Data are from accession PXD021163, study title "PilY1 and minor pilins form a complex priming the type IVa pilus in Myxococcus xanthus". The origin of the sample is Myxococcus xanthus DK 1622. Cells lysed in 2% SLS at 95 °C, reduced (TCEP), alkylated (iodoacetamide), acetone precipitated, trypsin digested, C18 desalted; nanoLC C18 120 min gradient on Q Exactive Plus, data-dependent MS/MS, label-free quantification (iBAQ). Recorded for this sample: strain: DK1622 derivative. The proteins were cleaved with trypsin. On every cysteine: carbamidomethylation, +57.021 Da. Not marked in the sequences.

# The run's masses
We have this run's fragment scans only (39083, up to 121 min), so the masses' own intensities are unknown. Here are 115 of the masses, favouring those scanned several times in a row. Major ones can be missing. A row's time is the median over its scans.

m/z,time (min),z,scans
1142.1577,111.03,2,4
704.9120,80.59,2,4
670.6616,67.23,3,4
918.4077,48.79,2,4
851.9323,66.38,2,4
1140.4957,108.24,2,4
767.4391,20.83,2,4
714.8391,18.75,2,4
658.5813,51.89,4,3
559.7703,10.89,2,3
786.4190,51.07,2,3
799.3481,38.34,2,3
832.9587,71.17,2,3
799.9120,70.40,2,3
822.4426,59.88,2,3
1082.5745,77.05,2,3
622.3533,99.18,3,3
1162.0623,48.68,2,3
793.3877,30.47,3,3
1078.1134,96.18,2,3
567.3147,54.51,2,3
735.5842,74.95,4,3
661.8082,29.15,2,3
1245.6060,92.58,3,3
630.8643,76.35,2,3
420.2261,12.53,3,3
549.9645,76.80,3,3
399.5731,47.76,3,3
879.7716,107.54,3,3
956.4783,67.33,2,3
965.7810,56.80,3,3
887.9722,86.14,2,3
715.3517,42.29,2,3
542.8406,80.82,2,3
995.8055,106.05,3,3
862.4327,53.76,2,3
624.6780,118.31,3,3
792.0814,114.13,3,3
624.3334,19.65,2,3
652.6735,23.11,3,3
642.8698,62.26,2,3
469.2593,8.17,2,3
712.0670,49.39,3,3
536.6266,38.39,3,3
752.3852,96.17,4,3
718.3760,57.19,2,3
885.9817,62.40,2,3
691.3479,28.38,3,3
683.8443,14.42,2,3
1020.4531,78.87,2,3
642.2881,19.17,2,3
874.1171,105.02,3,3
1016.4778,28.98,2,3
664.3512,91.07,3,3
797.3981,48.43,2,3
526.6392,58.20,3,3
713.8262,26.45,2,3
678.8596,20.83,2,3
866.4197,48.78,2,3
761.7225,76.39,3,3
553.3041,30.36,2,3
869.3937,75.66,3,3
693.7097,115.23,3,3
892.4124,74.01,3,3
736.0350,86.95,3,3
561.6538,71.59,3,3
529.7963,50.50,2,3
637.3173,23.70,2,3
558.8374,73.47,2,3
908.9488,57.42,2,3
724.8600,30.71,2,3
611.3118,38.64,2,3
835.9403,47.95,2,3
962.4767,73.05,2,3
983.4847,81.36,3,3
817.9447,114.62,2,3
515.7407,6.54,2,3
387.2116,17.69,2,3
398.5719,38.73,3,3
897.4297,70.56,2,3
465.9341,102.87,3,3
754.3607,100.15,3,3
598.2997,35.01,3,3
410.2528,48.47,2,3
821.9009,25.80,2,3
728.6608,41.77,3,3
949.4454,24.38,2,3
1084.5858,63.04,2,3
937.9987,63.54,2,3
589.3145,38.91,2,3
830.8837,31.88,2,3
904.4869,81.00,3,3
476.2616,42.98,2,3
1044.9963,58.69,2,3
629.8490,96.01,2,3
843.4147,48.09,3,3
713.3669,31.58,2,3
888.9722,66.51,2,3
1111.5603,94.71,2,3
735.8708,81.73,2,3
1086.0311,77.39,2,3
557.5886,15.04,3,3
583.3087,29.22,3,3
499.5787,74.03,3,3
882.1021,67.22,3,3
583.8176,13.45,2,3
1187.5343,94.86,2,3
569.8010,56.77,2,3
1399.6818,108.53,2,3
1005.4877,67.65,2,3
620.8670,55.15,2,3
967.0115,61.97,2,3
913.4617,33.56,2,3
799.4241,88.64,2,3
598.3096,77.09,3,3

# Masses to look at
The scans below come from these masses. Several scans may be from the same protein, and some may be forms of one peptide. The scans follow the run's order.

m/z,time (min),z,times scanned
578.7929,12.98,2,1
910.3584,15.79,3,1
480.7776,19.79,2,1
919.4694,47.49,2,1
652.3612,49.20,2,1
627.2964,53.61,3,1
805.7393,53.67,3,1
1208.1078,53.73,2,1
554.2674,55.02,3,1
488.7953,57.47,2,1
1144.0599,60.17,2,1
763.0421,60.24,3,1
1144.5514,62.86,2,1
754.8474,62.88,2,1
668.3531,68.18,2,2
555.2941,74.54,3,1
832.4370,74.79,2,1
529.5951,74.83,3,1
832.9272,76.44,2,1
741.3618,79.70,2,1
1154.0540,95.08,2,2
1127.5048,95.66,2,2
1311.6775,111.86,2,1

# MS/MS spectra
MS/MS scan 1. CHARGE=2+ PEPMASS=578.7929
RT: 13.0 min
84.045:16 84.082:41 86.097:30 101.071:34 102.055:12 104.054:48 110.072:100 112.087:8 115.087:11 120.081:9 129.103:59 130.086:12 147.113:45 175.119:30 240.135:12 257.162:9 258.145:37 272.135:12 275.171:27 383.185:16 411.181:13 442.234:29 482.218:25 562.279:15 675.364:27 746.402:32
Fragment annotation:
mz,ion
84.045,immonium E-18
84.082,immonium K-17
86.097,immonium L/I
101.071,immonium Q
102.055,immonium E
104.054,immonium M
110.072,immonium H
115.087,a2
129.103,y1-18
130.086,y1-17
147.113,y1
257.162,y2-18
258.145,y2-17
275.171,y2
383.185,a4
411.181,b4
442.234,y8^2+
482.218,b5
562.279,y5
675.364,y6
746.402,y7
Matches: {"AAMHALSAEQK": 0.99}
From: ATP-dependent Clp protease, ATP-binding subunit ClpA (clpA, Q1CZL2)

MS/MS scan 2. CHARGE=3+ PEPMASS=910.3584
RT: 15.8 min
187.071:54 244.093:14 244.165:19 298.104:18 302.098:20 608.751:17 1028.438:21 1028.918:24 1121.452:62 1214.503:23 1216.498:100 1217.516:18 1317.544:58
Fragment annotation:
mz,ion
187.071,int GE
244.093,int GEG
244.165,y2
302.098,b3
608.751,y12^2+
1121.452,y23^2+
1214.503,y25^2+
1216.498,y12
1317.544,y13
Matches: {"DGEGEGEGEESAGHATPAGDDDEGESPK": 0.60}
From: ATP-dependent Clp protease, ATP-binding subunit ClpA (clpA, Q1CZL2), if the peptide is right

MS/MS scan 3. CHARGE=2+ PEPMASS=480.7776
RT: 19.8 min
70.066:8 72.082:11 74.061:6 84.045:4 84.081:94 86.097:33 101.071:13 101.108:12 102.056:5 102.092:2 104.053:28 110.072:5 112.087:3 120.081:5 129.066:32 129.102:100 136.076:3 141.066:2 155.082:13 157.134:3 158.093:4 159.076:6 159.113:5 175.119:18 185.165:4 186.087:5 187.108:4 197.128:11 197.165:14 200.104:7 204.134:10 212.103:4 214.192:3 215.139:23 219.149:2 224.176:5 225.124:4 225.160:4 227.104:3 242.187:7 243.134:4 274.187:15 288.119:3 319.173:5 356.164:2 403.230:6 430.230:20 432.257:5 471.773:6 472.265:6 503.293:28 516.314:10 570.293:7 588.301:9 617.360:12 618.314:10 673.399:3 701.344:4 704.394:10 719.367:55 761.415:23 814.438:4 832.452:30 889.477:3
Fragment annotation:
mz,ion
74.061,immonium T
84.081,immonium K-17
86.097,immonium L/I
101.108,a1
112.087,immonium R-17
158.093,y1-17
175.119,y1
214.192,a2
224.176,b2-18
225.160,b2-17
242.187,b2
288.119,int TDA
319.173,y3
432.257,y4
471.773,precursor-18^2+
472.265,precursor-17^2+
503.293,y5
719.367,y7
814.438,y8-18
832.452,y8
Matches: {"KLTDALGSR": 0.99}
From: Enolase (eno, Q1D401)

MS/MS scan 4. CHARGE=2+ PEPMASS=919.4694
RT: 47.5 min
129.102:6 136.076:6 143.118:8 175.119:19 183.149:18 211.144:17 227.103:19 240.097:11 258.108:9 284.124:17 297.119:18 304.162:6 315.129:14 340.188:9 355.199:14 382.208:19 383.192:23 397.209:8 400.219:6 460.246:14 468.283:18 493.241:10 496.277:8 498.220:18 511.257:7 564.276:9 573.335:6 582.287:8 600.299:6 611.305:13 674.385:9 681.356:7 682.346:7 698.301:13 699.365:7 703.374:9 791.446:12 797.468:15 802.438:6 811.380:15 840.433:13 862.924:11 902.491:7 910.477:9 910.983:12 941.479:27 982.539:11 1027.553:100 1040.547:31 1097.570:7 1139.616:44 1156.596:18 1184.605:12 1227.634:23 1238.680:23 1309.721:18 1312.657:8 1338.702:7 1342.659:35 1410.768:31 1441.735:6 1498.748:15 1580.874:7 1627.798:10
Fragment annotation:
mz,ion
175.119,y1
183.149,a2
211.144,b2
227.103,int PE
284.124,int PEG
304.162,y2
340.188,b3
383.192,int PEGV
397.209,b4
400.219,int QTIG
460.246,y4
468.283,a5
496.277,b5
498.220,int PEGVD
573.335,y5
611.305,b6
674.385,y6
682.346,b7
802.438,y7
811.380,b8
862.924,y16^2+
1027.553,y9
1156.596,y10
1227.634,y11
1342.659,y12
1441.735,y13
1498.748,y14
1627.798,y15
Matches: {"LPEGVDAEPQQTIGVER": 0.99}
From: ATP-dependent Clp protease, ATP-binding subunit ClpA (clpA, Q1CZL2)

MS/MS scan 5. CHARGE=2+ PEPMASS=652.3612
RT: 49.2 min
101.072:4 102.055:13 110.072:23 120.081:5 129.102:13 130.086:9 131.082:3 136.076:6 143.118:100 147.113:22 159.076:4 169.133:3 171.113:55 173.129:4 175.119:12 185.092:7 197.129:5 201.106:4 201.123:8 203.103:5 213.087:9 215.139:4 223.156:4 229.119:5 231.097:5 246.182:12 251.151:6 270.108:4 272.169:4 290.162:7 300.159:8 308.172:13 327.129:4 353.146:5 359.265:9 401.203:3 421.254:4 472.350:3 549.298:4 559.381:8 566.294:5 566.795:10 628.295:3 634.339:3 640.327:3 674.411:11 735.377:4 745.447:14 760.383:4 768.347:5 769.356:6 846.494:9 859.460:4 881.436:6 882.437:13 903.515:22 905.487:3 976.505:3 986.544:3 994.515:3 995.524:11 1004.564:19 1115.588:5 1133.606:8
Fragment annotation:
mz,ion
102.055,immonium E
129.102,y1-18
130.086,y1-17
131.082,int TG-28
143.118,a2
147.113,y1
159.076,int TG
171.113,b2
173.129,int SI-28
201.123,int SI
203.103,int ET-28
213.087,int ET-18
231.097,int ET
246.182,y2
300.159,b3
359.265,y3
401.203,b4
472.350,y4
559.381,y5
674.411,y6
745.447,y7
846.494,y8
903.515,y9
986.544,y10-18
1004.564,y10
1115.588,y11-18
1133.606,y11
Matches: {"GIETGTAN[Deamidated]SILVK": 0.99}
From: Enolase (eno, Q1D401)

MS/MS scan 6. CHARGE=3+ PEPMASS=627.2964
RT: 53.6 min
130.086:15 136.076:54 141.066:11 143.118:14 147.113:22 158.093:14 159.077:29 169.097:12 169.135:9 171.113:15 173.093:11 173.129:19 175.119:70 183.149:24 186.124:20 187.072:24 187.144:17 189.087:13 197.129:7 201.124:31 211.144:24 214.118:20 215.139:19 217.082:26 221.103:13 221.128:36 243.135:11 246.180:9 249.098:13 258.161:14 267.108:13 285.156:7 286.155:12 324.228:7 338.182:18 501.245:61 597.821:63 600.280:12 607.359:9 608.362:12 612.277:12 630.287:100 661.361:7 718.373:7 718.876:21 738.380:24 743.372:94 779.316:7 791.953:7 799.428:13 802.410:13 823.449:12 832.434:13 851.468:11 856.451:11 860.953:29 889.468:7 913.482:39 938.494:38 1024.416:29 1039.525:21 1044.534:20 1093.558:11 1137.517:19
Fragment annotation:
mz,ion
136.076,immonium Y
143.118,int GL-28
158.093,y1-17
159.077,a2
171.113,int GL
175.119,y1
186.124,int GK
187.072,b2
189.087,int ST
215.139,int LE-28
243.135,int LE
338.182,y2
501.245,y3
600.280,y10-17^2+
612.277,y4-18
630.287,y4
743.372,y5
779.316,b7
856.451,y6
913.482,y7
1024.416,b10
1137.517,b11
Matches: {"GEGKEYDSTGLLEYYR": 0.99}
From: Enolase (eno, Q1D401)

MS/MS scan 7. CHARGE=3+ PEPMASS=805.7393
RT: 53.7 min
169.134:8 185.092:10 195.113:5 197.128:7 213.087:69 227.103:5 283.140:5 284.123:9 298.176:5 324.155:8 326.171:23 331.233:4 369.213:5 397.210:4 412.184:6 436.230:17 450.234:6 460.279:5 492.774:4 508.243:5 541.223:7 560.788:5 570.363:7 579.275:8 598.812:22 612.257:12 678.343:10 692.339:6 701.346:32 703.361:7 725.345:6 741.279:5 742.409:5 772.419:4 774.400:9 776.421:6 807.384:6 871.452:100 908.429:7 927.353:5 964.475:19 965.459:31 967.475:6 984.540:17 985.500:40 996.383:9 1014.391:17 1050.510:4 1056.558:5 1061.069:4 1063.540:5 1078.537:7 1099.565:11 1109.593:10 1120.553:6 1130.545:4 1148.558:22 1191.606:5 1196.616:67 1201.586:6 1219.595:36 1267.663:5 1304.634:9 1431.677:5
Fragment annotation:
mz,ion
185.092,int PD-28
213.087,int PD
283.140,int PAN
284.123,int APD
326.171,int PDL
331.233,y3
397.210,int APDL
412.184,int PANE
436.230,b9^2+
460.279,y4
492.774,y9^2+
541.223,int PANEE
570.363,b6
598.812,y11^2+
703.361,y6
725.345,y22^3+
742.409,b8
774.400,y7
871.452,b9
984.540,y9
985.500,b11
1099.565,y10
1130.545,b12-18
1148.558,b12
1191.606,a13
1196.616,y11
1201.586,b13-18
1219.595,b13
1267.663,y12
1431.677,b15
Matches: {"KLATGVGDEGGYAPDLPANEEALK": 0.99}
From: Enolase (eno, Q1D401)
Likely interfering peptide: GSDSHQEWSPPELGTEVETSSR/3 at m/z 805.70, with y4 450.234, y5 579.275, y6 678.343, b7 741.279, y7 807.384, y8 908.429, y9 965.459, b9 1014.391, y10 1078.537, y12 1304.634

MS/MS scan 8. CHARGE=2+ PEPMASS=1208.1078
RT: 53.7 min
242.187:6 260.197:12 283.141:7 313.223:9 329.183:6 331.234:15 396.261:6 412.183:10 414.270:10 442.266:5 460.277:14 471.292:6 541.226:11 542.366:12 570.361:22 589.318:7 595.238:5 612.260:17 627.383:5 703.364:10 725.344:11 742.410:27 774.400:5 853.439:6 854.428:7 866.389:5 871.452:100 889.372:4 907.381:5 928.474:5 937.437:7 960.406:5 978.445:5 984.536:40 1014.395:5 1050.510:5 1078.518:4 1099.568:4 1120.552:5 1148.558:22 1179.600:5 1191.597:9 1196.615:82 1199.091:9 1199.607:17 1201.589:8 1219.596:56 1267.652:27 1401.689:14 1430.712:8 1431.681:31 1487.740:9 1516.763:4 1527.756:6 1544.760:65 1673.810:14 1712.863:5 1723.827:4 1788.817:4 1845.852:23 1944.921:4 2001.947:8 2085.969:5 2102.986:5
Same neutral mass as scan 7, at another charge and at about the same time. Shared peaks include scan 7's y3, y4, y6, y7, y9, y10, y11 and y12.
Fragment annotation:
mz,ion
242.187,b2
260.197,y2
283.141,int PAN
313.223,b3
329.183,int ATGV
331.234,y3
396.261,b4-18
412.183,int PANE
414.270,b4
442.266,y4-18
460.277,y4
471.292,b5
541.226,int PANEE
542.366,a6
570.361,b6
589.318,y5
612.260,int PANEEA
627.383,b7
703.364,y6
742.410,b8
774.400,y7
853.439,b9-18
854.428,b9-17
871.452,b9
928.474,b10
984.536,y9
1078.518,b22^2+
1099.568,y10
1148.558,b12
1179.600,y11-17
1191.597,a13
1196.615,y11
1199.091,precursor-18^2+
1201.589,b13-18
1219.596,b13
1267.652,y12
1430.712,y13
1431.681,b15
1487.740,y14
1516.763,a16
1544.760,b16
1673.810,y16
1712.863,b18
1788.817,y17
1845.852,y18
1944.921,y19
2001.947,y20
2085.969,y21-17
2102.986,y21
Matches: {"KLATGVGDEGGYAPDLPANEEALK": 0.99}
From: Enolase (eno, Q1D401)

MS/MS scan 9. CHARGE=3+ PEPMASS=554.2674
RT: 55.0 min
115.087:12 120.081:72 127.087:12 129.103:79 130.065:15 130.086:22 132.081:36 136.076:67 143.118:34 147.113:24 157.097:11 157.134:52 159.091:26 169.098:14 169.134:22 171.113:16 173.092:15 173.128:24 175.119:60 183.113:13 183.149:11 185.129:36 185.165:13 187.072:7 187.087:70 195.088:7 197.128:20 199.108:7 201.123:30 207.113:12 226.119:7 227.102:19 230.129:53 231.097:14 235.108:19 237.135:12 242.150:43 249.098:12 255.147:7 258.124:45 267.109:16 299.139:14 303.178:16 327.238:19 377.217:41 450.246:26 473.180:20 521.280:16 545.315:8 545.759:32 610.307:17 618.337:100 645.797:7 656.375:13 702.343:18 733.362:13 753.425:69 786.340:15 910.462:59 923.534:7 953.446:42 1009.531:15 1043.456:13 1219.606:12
Fragment annotation:
mz,ion
120.081,immonium F
136.076,immonium Y
159.091,immonium W
175.119,y1
230.129,a2
258.124,b2
303.178,y3
450.246,y4
473.180,int HGYD
521.280,y5
545.759,y10^2+
618.337,y6
645.797,y12^2+
702.343,y13^2+
733.362,y7
953.446,y9
1043.456,b9
Matches: {"AWLAEHGYDPAFGAR": 0.99}
From: ATP-dependent Clp protease, ATP-binding subunit ClpA (clpA, Q1CZL2)

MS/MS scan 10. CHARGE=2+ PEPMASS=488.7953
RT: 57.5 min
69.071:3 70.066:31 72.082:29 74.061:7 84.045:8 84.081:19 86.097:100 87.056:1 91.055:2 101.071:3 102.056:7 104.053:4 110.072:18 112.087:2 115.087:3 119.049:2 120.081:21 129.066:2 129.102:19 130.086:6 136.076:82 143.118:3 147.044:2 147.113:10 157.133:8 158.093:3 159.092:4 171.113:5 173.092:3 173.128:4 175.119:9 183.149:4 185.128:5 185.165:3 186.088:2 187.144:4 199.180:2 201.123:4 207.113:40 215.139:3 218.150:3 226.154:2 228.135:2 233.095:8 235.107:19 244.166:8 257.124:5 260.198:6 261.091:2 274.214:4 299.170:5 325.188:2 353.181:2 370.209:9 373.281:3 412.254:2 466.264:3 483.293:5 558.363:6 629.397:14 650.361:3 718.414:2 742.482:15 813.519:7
Fragment annotation:
mz,ion
84.081,immonium K-17
86.097,immonium L/I
87.056,immonium N
129.102,y1-18
130.086,y1-17
136.076,immonium Y
147.113,y1
157.133,int AI-28
158.093,int AN-28
185.128,int AI
186.088,int AN
207.113,a2
235.107,b2
257.124,int ANA
260.198,y2
299.170,int IAN
370.209,int AIAN
373.281,y3
412.254,int NALL
558.363,y5
629.397,y6
742.482,y7
813.519,y8
Matches: {"YAIANALLK": 0.99}
From: Uncharacterized protein (MXAN_0085, Q1DG55)

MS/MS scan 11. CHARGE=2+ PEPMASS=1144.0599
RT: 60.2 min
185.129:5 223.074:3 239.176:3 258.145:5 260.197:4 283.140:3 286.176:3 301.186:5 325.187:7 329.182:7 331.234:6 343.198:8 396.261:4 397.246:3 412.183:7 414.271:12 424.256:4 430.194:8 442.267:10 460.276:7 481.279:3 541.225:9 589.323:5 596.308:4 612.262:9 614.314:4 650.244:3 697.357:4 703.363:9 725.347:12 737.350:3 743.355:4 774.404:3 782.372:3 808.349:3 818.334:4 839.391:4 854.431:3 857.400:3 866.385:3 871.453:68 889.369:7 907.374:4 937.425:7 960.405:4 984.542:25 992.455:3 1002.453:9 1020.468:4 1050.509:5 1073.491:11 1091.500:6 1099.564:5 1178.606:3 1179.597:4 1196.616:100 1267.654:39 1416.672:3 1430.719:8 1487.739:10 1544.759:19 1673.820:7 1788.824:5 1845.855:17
Relative to scan 7, the neutral mass is about 128.09 Da lighter. Shared peaks include that scan's y3, y4, y6, y7, y9, y10, y11 and y12. Moved by the same mass: scan 7's b6 to 442.267 (b5 here), b8 to 614.314 (b7 here), b9 to 743.355 (b8 here), b11 to 857.400 (b10 here), b12 to 1020.468 (b11 here).
Fragment annotation:
mz,ion
185.129,b2
258.145,int TGV
260.197,y2
283.140,int PAN
286.176,b3
325.187,b4-18
329.182,int ATGV
331.234,y3
343.198,b4
412.183,int PANE
414.271,a5
424.256,b5-18
442.267,b5
460.276,y4
481.279,b6-18
541.225,int PANEE
589.323,y5
596.308,b7-18
612.262,int PANEEA
614.314,b7
703.363,y6
725.347,b8-18
743.355,b8
774.404,y7
782.372,b9-18
839.391,b10-18
854.431,y8-17
857.400,b10
871.453,y8
984.542,y9
1002.453,b11-18
1020.468,b11
1073.491,b12-18
1091.500,b12
1099.564,y10
1178.606,y11-18
1179.597,y11-17
1196.616,y11
1267.654,y12
1416.672,b15
1430.719,y13
1487.739,y14
1544.759,y15
1788.824,y17
1845.855,y18
Matches: {"LATGVGDEGGYAPDLPANEEALK": 0.99}
From: Enolase (eno, Q1D401)

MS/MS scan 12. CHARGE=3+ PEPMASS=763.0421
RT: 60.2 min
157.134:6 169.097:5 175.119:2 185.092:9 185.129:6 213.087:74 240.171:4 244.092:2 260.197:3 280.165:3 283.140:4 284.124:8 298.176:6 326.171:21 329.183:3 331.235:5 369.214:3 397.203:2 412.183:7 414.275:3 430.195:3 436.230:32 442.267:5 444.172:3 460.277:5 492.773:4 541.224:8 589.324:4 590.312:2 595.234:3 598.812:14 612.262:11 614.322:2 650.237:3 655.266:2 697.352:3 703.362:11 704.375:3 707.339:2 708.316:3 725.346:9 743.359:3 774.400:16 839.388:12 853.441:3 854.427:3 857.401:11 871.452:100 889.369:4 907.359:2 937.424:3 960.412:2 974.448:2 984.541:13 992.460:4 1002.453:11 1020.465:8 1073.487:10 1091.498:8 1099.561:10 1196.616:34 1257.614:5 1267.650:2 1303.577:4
The same neutral mass as scan 11, in a different charge state and at about the same time. The peaks in common include scan 11's y5, y6, y7, y8, y9, y10, y11 and y12.
Fragment annotation:
mz,ion
157.134,a2
169.097,int AP
185.092,int PD-28
185.129,b2
213.087,int PD
244.092,int NE
260.197,y2
283.140,int PAN
284.124,int APD
326.171,int PDL
329.183,int ATGV
331.235,y3
412.183,int PANE
436.230,y8^2+
442.267,b5
444.172,int ANEE
460.277,y4
492.773,y9^2+
541.224,int PANEE
589.324,y5
598.812,y11^2+
612.262,int PANEEA
703.362,y6
725.346,b8-18
743.359,b8
774.400,y7
839.388,b10-18
853.441,y8-18
854.427,y8-17
857.401,b10
871.452,y8
984.541,y9
992.460,y20-18^2+
1002.453,b11-18
1020.465,b11
1073.487,b12-18
1091.498,b12
1099.561,y10
1196.616,y11
1267.650,y12
1303.577,b14
Matches: {"LATGVGDEGGYAPDLPANEEALK": 0.99}
From: Enolase (eno, Q1D401)

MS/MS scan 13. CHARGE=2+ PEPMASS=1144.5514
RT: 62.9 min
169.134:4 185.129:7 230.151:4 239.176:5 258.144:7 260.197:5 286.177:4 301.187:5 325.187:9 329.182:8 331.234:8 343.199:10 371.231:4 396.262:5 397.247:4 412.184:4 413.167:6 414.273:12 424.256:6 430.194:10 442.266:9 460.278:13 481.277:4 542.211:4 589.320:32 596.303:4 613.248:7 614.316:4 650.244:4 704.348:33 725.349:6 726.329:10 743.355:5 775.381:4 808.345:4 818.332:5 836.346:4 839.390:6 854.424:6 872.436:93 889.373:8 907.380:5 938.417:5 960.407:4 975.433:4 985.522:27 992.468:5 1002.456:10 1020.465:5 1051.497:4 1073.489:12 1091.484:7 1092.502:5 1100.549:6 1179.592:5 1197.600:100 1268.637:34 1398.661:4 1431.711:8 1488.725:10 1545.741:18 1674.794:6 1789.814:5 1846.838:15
Compared with scan 11, the neutral mass is about 0.98 Da heavier. Recurring here: scan 11's b5, b7, b8, b11, y2, y3, y4 and y5. Shifted by that mass: scan 11's y6 to 704.348, y7 to 775.381, y8 to 872.436, y9 to 985.522, y10 to 1100.549.
Fragment annotation:
mz,ion
185.129,b2
258.144,int TGV
260.197,y2
286.177,b3
325.187,b4-18
329.182,int ATGV
331.234,y3
343.199,b4
413.167,int PAN[Deamidated]E
414.273,a5
424.256,b5-18
442.266,b5
460.278,y4
481.277,b6-18
542.211,int PAN[Deamidated]EE
589.320,y5
596.303,b7-18
613.248,int PAN[Deamidated]EEA
614.316,b7
704.348,y6
725.349,b8-18
743.355,b8
775.381,y7
839.390,b10-18
854.424,y8-18
872.436,y8
985.522,y9
992.468,a11
1002.456,b11-18
1020.465,b11
1073.489,b12-18
1100.549,y10
1179.592,y11-18
1197.600,y11
1268.637,y12
1398.661,b15-18
1431.711,y13
1488.725,y14
1545.741,y15
1674.794,y16
1789.814,y17
1846.838,y18
Matches: {"LATGVGDEGGYAPDLPAN[Deamidated]EEALK": 0.99}
From: Enolase (eno, Q1D401)

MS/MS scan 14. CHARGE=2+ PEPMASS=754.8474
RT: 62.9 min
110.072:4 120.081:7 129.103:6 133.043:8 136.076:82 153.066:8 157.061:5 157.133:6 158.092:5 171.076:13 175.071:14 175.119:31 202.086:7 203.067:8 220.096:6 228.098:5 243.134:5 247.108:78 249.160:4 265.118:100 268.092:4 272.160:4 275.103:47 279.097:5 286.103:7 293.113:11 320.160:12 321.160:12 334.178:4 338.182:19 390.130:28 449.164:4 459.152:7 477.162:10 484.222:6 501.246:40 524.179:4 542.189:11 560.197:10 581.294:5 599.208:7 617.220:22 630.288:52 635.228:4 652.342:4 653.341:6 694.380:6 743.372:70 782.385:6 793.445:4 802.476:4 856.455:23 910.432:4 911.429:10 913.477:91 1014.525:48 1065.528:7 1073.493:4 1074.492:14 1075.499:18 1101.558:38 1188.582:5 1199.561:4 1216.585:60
Relative to scan 6, this peptide measures about 371.19 Da lighter. Shared peaks include that scan's y1, y2, y3, y4, y5, y6 and y7.
Fragment annotation:
mz,ion
136.076,immonium Y
158.092,y1-17
175.071,int DS-28
175.119,y1
203.067,int DS
243.134,int LE
265.118,a2
272.160,int TGL
275.103,b2-18
279.097,int YD
293.113,b2
321.160,y2-17
338.182,y2
390.130,b3-18
477.162,b4-18
484.222,y3-17
501.246,y3
630.288,y4
635.228,b6-18
743.372,y5
856.455,y6
913.477,y7
1014.525,y8
1101.558,y9
1199.561,y10-17
1216.585,y10
Matches: {"EYDSTGLLEYYR": 0.99}
From: Enolase (eno, Q1D401)
Likely interfering peptide: VGYLYEEGSVFSR/2 at m/z 753.37, with b3 320.160, y6 652.342, y8 910.432, y9 1073.493

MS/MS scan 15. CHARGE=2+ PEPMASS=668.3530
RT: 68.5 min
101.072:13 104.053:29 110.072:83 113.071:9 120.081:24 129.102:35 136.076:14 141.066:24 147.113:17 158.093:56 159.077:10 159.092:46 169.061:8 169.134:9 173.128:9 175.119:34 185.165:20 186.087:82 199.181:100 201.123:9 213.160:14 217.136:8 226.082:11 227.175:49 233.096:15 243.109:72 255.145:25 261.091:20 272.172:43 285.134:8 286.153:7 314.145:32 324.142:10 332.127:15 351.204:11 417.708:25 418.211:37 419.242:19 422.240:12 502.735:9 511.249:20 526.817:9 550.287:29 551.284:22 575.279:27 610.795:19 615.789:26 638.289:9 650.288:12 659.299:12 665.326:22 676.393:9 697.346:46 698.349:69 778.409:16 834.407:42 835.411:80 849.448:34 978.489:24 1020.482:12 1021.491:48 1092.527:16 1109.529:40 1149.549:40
Fragment annotation:
mz,ion
101.072,immonium Q
104.053,immonium M
120.081,immonium F
129.102,y1-18
147.113,y1
199.181,a2
227.175,b2
332.127,int MEA
351.204,y3
422.240,y4
665.326,y6
778.409,y7
849.448,y8
978.489,y9
1109.529,y10
Matches: {"LIMEAIDQAGFK": 0.99}
From: Enolase (eno, Q1D401)
Likely interfering peptide: NAGAWHFMFPR/2 at m/z 667.32, with y1 175.119, b2 186.087, b3 243.109, y2 272.172, b4 314.145, y3 419.242, y5 697.346, y6 834.407, y7 1020.482

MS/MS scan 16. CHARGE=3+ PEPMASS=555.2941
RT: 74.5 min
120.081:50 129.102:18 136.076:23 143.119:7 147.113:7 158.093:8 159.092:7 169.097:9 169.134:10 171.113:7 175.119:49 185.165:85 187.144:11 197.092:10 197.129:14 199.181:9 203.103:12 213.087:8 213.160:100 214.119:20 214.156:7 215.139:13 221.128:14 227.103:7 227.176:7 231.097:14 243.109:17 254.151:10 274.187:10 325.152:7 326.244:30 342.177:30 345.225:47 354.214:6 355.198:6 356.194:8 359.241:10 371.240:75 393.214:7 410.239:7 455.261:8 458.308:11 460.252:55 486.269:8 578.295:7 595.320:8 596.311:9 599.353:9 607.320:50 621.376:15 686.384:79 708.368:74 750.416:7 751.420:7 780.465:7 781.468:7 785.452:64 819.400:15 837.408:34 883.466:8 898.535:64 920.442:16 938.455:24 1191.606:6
Fragment annotation:
mz,ion
120.081,immonium F
158.093,y1-17
175.119,y1
197.092,b2-17
214.119,b2
274.187,y2
325.152,b3-17
342.177,b3
345.225,y3
356.194,int NQI
455.261,b4
460.252,y4
595.320,b6-18
607.320,y5
708.368,y6
819.400,y7-18
837.408,y7
920.442,y8-18
938.455,y8
1191.606,y11-18
Matches: {"VNQIGTLTETFDAVR": 0.99}
From: Enolase (eno, Q1D401)
Likely interfering peptide: VLLVSLDPVR/2 at m/z 555.85, with b2 213.160, b3 326.244, y3 371.240, y4 486.269, y5 599.353, y6 686.384, y7 785.452, y8 898.535

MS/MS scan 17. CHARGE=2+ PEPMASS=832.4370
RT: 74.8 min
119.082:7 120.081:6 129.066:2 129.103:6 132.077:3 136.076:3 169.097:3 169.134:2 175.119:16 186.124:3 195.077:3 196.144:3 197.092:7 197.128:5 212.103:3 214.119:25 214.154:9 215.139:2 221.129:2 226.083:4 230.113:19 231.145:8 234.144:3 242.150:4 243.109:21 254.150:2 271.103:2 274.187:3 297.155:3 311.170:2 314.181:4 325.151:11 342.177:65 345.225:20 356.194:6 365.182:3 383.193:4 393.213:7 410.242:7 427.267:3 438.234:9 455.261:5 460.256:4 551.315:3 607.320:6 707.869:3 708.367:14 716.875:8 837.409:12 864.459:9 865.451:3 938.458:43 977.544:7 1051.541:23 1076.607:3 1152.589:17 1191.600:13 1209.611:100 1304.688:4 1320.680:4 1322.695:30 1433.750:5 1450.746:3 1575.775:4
Same neutral mass as scan 16, in a different charge state and at about the same time. The peaks in common include scan 16's y1, y2, y3, y4, y5, y6, y7 and y8.
Fragment annotation:
mz,ion
120.081,immonium F
175.119,y1
186.124,a2
197.092,b2-17
197.128,int TL-18
214.119,b2
214.154,int QI-28
215.139,int TL
242.150,int QI
243.109,int NQ
274.187,y2
314.181,a3
325.151,b3-17
342.177,b3
345.225,y3
356.194,int NQI
427.267,a4
438.234,b4-17
455.261,b4
460.256,y4
607.320,y5
708.367,y6
716.875,y13-18^2+
837.409,y7
938.458,y8
1051.541,y9
1152.589,y10
1191.600,y11-18
1209.611,y11
1304.688,y12-18
1322.695,y12
1450.746,y13
Matches: {"VNQIGTLTETFDAVR": 0.99}
From: Enolase (eno, Q1D401)
Likely interfering peptide: TQLDEVLGQQIGFSK/2 at m/z 831.94, with b2 230.113, y2 234.144, y5 551.315, y8 864.459, y9 977.544, y10 1076.607, y12 1320.680

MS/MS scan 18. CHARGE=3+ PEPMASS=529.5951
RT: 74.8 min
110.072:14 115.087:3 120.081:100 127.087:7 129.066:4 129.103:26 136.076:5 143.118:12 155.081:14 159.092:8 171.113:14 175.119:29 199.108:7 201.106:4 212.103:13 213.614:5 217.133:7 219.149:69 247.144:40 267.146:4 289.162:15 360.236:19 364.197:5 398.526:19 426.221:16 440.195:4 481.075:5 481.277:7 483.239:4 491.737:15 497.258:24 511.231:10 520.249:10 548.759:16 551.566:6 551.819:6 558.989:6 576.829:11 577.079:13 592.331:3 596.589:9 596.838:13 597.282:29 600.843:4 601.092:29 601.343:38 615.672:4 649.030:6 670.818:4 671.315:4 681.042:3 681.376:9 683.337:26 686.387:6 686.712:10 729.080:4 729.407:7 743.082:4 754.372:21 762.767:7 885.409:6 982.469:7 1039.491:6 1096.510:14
Fragment annotation:
mz,ion
110.072,immonium H
120.081,immonium F
127.087,int PG-28
155.081,int PG
159.092,immonium W
175.119,y1
212.103,int PGG
213.614,y4^2+
219.149,a2
247.144,b2
289.162,y3
398.526,y12^3+
426.221,y4
440.195,int PGGPM
491.737,y9^2+
497.258,y5
511.231,int PGGPMA
520.249,y10^2+
548.759,y11^2+
597.282,y12^2+
670.818,y13^2+
671.315,y13^2+ M+1
683.337,y6
754.372,y7
885.409,y8
982.469,y9
1039.491,y10
1096.510,y11
Matches: {"FVFPGGPMAWAHGGR": 0.99}
From: Phospholipase/carboxylesterase family protein (MXAN_1175, Q1DD38)

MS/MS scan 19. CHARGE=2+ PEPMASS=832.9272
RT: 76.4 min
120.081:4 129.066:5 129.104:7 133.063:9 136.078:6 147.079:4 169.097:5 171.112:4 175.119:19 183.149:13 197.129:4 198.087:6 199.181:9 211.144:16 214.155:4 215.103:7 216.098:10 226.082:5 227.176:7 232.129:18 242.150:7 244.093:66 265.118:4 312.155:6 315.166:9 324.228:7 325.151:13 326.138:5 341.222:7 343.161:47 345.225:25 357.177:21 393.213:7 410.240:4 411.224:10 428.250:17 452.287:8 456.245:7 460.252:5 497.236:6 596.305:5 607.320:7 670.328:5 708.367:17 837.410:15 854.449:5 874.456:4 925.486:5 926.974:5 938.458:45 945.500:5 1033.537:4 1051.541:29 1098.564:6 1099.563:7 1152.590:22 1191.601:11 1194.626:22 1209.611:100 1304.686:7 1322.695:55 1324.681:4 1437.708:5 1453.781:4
Against scan 16, this peptide measures about 0.98 Da heavier. Recurring here: scan 16's y1, y3, y4, y5, y6, y7 and y8. Shifted by that mass: scan 16's b2 to 215.103, b3 to 343.161, b4 to 456.245.
Fragment annotation:
mz,ion
120.081,immonium F
171.112,int IG
175.119,y1
214.155,int QI-28
215.103,b2
216.098,int N[Deamidated]Q-28
242.150,int QI
244.093,int N[Deamidated]Q
315.166,a3
325.151,b3-18
326.138,b3-17
343.161,b3
345.225,y3
357.177,int N[Deamidated]QI
428.250,a4
456.245,b4
460.252,y4
596.305,b6-18
607.320,y5
708.367,y6
837.410,y7
938.458,y8
1033.537,y9-18
1051.541,y9
1152.590,y10
1191.601,y11-18
1209.611,y11
1304.686,y12-18
1322.695,y12
Matches: {"VN[Deamidated]QIGTLTETFDAVR": 0.98}
From: Enolase (eno, Q1D401)

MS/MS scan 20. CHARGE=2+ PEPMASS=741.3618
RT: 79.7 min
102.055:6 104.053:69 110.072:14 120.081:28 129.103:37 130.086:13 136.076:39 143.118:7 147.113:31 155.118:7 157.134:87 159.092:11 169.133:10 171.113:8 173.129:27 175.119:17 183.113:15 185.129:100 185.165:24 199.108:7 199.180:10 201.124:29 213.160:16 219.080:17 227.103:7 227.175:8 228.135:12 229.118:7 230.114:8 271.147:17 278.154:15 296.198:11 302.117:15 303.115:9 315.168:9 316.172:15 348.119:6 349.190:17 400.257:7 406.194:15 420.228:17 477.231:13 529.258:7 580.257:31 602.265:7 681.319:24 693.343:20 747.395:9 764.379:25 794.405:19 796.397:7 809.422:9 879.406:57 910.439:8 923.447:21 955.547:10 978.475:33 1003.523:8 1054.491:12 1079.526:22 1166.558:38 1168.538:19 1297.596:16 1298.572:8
Fragment annotation:
mz,ion
104.053,immonium M
129.103,y1-18
130.086,y1-17
147.113,y1
157.134,a2
173.129,int TV-28
183.113,int TV-18
185.129,b2
201.124,int TV
219.080,int MS
278.154,y2
303.115,int CAA
316.172,b3
349.190,y3
420.228,y4
580.257,y5
693.343,y6
764.379,y7
879.406,y8
978.475,y9
1079.526,y10
1166.558,y11
1297.596,y12
Matches: {"ALMSTVDALCAAMK": 0.99}
From: Phospholipase/carboxylesterase family protein (MXAN_1175, Q1DD38)

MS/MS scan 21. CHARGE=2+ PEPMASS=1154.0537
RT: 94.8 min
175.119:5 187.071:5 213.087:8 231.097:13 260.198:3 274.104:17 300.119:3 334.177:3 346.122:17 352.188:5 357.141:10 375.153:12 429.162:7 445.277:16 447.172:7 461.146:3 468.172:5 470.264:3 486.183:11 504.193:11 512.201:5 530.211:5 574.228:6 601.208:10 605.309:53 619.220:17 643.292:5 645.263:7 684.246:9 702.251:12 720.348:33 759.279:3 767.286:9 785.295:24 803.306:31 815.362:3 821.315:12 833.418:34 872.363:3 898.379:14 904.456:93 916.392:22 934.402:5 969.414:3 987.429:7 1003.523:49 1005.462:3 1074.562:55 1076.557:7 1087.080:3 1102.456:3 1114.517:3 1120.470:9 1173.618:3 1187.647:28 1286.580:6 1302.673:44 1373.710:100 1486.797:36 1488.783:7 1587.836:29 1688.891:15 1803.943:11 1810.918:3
Fragment annotation:
mz,ion
187.071,int GE
213.087,int ET-18
231.097,int ET
260.198,y2
274.104,b3
346.122,int TED
357.141,b4-18
375.153,b4
445.277,y4
447.172,int TEDT
461.146,int DCGQ
486.183,b5-18
504.193,b5
601.208,b6-18
605.309,y5
619.220,b6
702.251,b7-18
803.306,b8-18
821.315,b8
833.418,y7
904.456,y8
916.392,b9-18
934.402,b9
987.429,b10-18
1003.523,y9
1074.562,y10
1102.456,b11-18
1120.470,b11
1187.647,y11
1286.580,b13-18
1302.673,y12
1373.710,y13
1486.797,y14
1587.836,y15
1688.891,y16
Matches: {"SGETEDTTIADLAVALDCGQIK": 0.99}
From: Enolase (eno, Q1D401)

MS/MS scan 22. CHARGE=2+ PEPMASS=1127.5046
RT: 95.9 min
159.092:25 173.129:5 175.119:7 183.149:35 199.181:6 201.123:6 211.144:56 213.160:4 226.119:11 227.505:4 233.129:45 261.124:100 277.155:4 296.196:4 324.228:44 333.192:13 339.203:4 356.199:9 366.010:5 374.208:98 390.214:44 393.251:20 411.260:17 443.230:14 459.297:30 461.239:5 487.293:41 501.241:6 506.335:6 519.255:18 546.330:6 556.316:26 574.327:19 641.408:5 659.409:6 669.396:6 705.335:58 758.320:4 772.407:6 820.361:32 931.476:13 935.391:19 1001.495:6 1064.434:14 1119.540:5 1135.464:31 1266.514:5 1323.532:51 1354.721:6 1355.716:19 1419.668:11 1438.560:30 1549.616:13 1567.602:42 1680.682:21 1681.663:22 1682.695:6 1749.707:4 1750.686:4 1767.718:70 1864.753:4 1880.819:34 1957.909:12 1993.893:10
Fragment annotation:
mz,ion
159.092,immonium W
173.129,int IS-28
183.149,int PI-28
201.123,int IS
211.144,int PI
233.129,a2
261.124,b2
324.228,int PII
333.192,y2
356.199,b3-18
374.208,b3
390.214,y3
411.260,int PIIS
459.297,a4
487.293,b4
501.241,y4-18
519.255,y4
546.330,a5
556.316,b5-18
574.327,b5
669.396,b6-18
705.335,y5
820.361,y6
931.476,b8
935.391,y7
1064.434,y8
1119.540,b10
1135.464,y9
1266.514,y10
1323.532,y11
1438.560,y12
1567.602,y13
1680.682,y14
1749.707,y15-18
1750.686,y15-17
1767.718,y15
1880.819,y16
1993.893,y17
Matches: {"YPIISIEDGMAEDDWEGWK": 0.99}
From: Enolase (eno, Q1D401)

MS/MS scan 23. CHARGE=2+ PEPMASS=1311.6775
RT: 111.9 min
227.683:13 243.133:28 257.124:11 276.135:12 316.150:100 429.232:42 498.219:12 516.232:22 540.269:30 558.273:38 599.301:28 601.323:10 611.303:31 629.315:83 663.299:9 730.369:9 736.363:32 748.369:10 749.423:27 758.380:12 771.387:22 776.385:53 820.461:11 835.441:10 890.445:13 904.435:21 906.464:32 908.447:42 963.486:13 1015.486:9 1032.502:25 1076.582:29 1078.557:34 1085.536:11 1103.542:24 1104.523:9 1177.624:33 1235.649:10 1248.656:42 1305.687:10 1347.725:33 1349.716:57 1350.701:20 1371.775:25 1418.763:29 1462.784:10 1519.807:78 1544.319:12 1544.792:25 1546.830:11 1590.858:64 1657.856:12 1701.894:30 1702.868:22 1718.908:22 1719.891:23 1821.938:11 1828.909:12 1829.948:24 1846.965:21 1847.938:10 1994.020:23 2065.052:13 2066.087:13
Fragment annotation:
mz,ion
243.133,int LE
257.124,int QQ
276.135,int FQ
316.150,b3
429.232,b4
540.269,b5-18
558.273,b5
599.301,int PTGTEI
601.323,a6
611.303,b6-18
629.315,b6
758.380,b7-18
771.387,y8
776.385,b7
890.445,y9-18
904.435,b8
908.447,y9
1015.486,b9-17
1032.502,b9
1078.557,y11
1085.536,b10-18
1103.542,b10
1248.656,y13
1349.716,y14
1462.784,y15
1519.807,y16
1544.792,b15
1590.858,y17
1701.894,y18-17
1718.908,y18
1829.948,y19-17
1846.965,y19
1994.020,y20
2065.052,y21
Matches: {"SDLLEAFQQAGLTGLAVHPTGTEIPG": 0.99}
From: Uncharacterized protein (MXAN_0085, Q1DG55)

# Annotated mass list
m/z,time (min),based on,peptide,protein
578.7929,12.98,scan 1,AAMHALSAEQK,clpA
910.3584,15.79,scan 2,DGEGEGEGEESAGHATPAGDDDEGESPK (uncertain),"clpA, if the peptide is right"
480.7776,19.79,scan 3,KLTDALGSR,eno
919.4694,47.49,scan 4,LPEGVDAEPQQTIGVER,clpA
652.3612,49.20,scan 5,GIETGTAN[Deamidated]SILVK,eno
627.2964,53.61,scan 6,GEGKEYDSTGLLEYYR,eno
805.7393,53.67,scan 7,KLATGVGDEGGYAPDLPANEEALK,eno
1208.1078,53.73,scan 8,KLATGVGDEGGYAPDLPANEEALK,eno
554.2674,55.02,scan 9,AWLAEHGYDPAFGAR,clpA
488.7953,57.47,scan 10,YAIANALLK,Uncharacterized protein (Q1DG55)
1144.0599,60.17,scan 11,LATGVGDEGGYAPDLPANEEALK,eno
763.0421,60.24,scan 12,LATGVGDEGGYAPDLPANEEALK,eno
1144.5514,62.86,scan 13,LATGVGDEGGYAPDLPAN[Deamidated]EEALK,eno
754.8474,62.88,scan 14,EYDSTGLLEYYR,eno
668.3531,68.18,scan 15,LIMEAIDQAGFK,eno
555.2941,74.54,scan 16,VNQIGTLTETFDAVR,eno
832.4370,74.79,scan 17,VNQIGTLTETFDAVR,eno
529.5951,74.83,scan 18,FVFPGGPMAWAHGGR,Phospholipase/carboxylesterase family protein (Q1DD38)
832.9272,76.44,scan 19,VN[Deamidated]QIGTLTETFDAVR,eno
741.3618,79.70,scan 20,ALMSTVDALCAAMK,Phospholipase/carboxylesterase family protein (Q1DD38)
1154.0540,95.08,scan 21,SGETEDTTIADLAVALDCGQIK,eno
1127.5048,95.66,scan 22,YPIISIEDGMAEDDWEGWK,eno
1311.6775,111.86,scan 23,SDLLEAFQQAGLTGLAVHPTGTEIPG,Uncharacterized protein (Q1DG55)

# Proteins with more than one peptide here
- Scans 1, 4 and 9: 3 peptides of ATP-dependent Clp protease, ATP-binding subunit ClpA (clpA, Q1CZL2). These scans cover residues 73-89, 94-104 and 701-715 of its 765 residues. Scan 2 may belong here too.
- Scans 3, 5, 6, 7, 8, 11, 12, 13, 14, 15, 16, 17, 19, 21 and 22: 10 peptides of Enolase (eno, Q1D401). These scans cover residues 197-232, 260-275, 281-308, 327-354 and 369-390 of its 432 residues.
- Scans 10 and 23: 2 peptides of Uncharacterized protein (MXAN_0085, Q1DG55). These scans cover residues 108-116 and 170-195 of its 195 residues.
- Scans 18 and 20: 2 peptides of Phospholipase/carboxylesterase family protein (MXAN_1175, Q1DD38). These scans cover residues 66-80 and 114-127 of its 244 residues.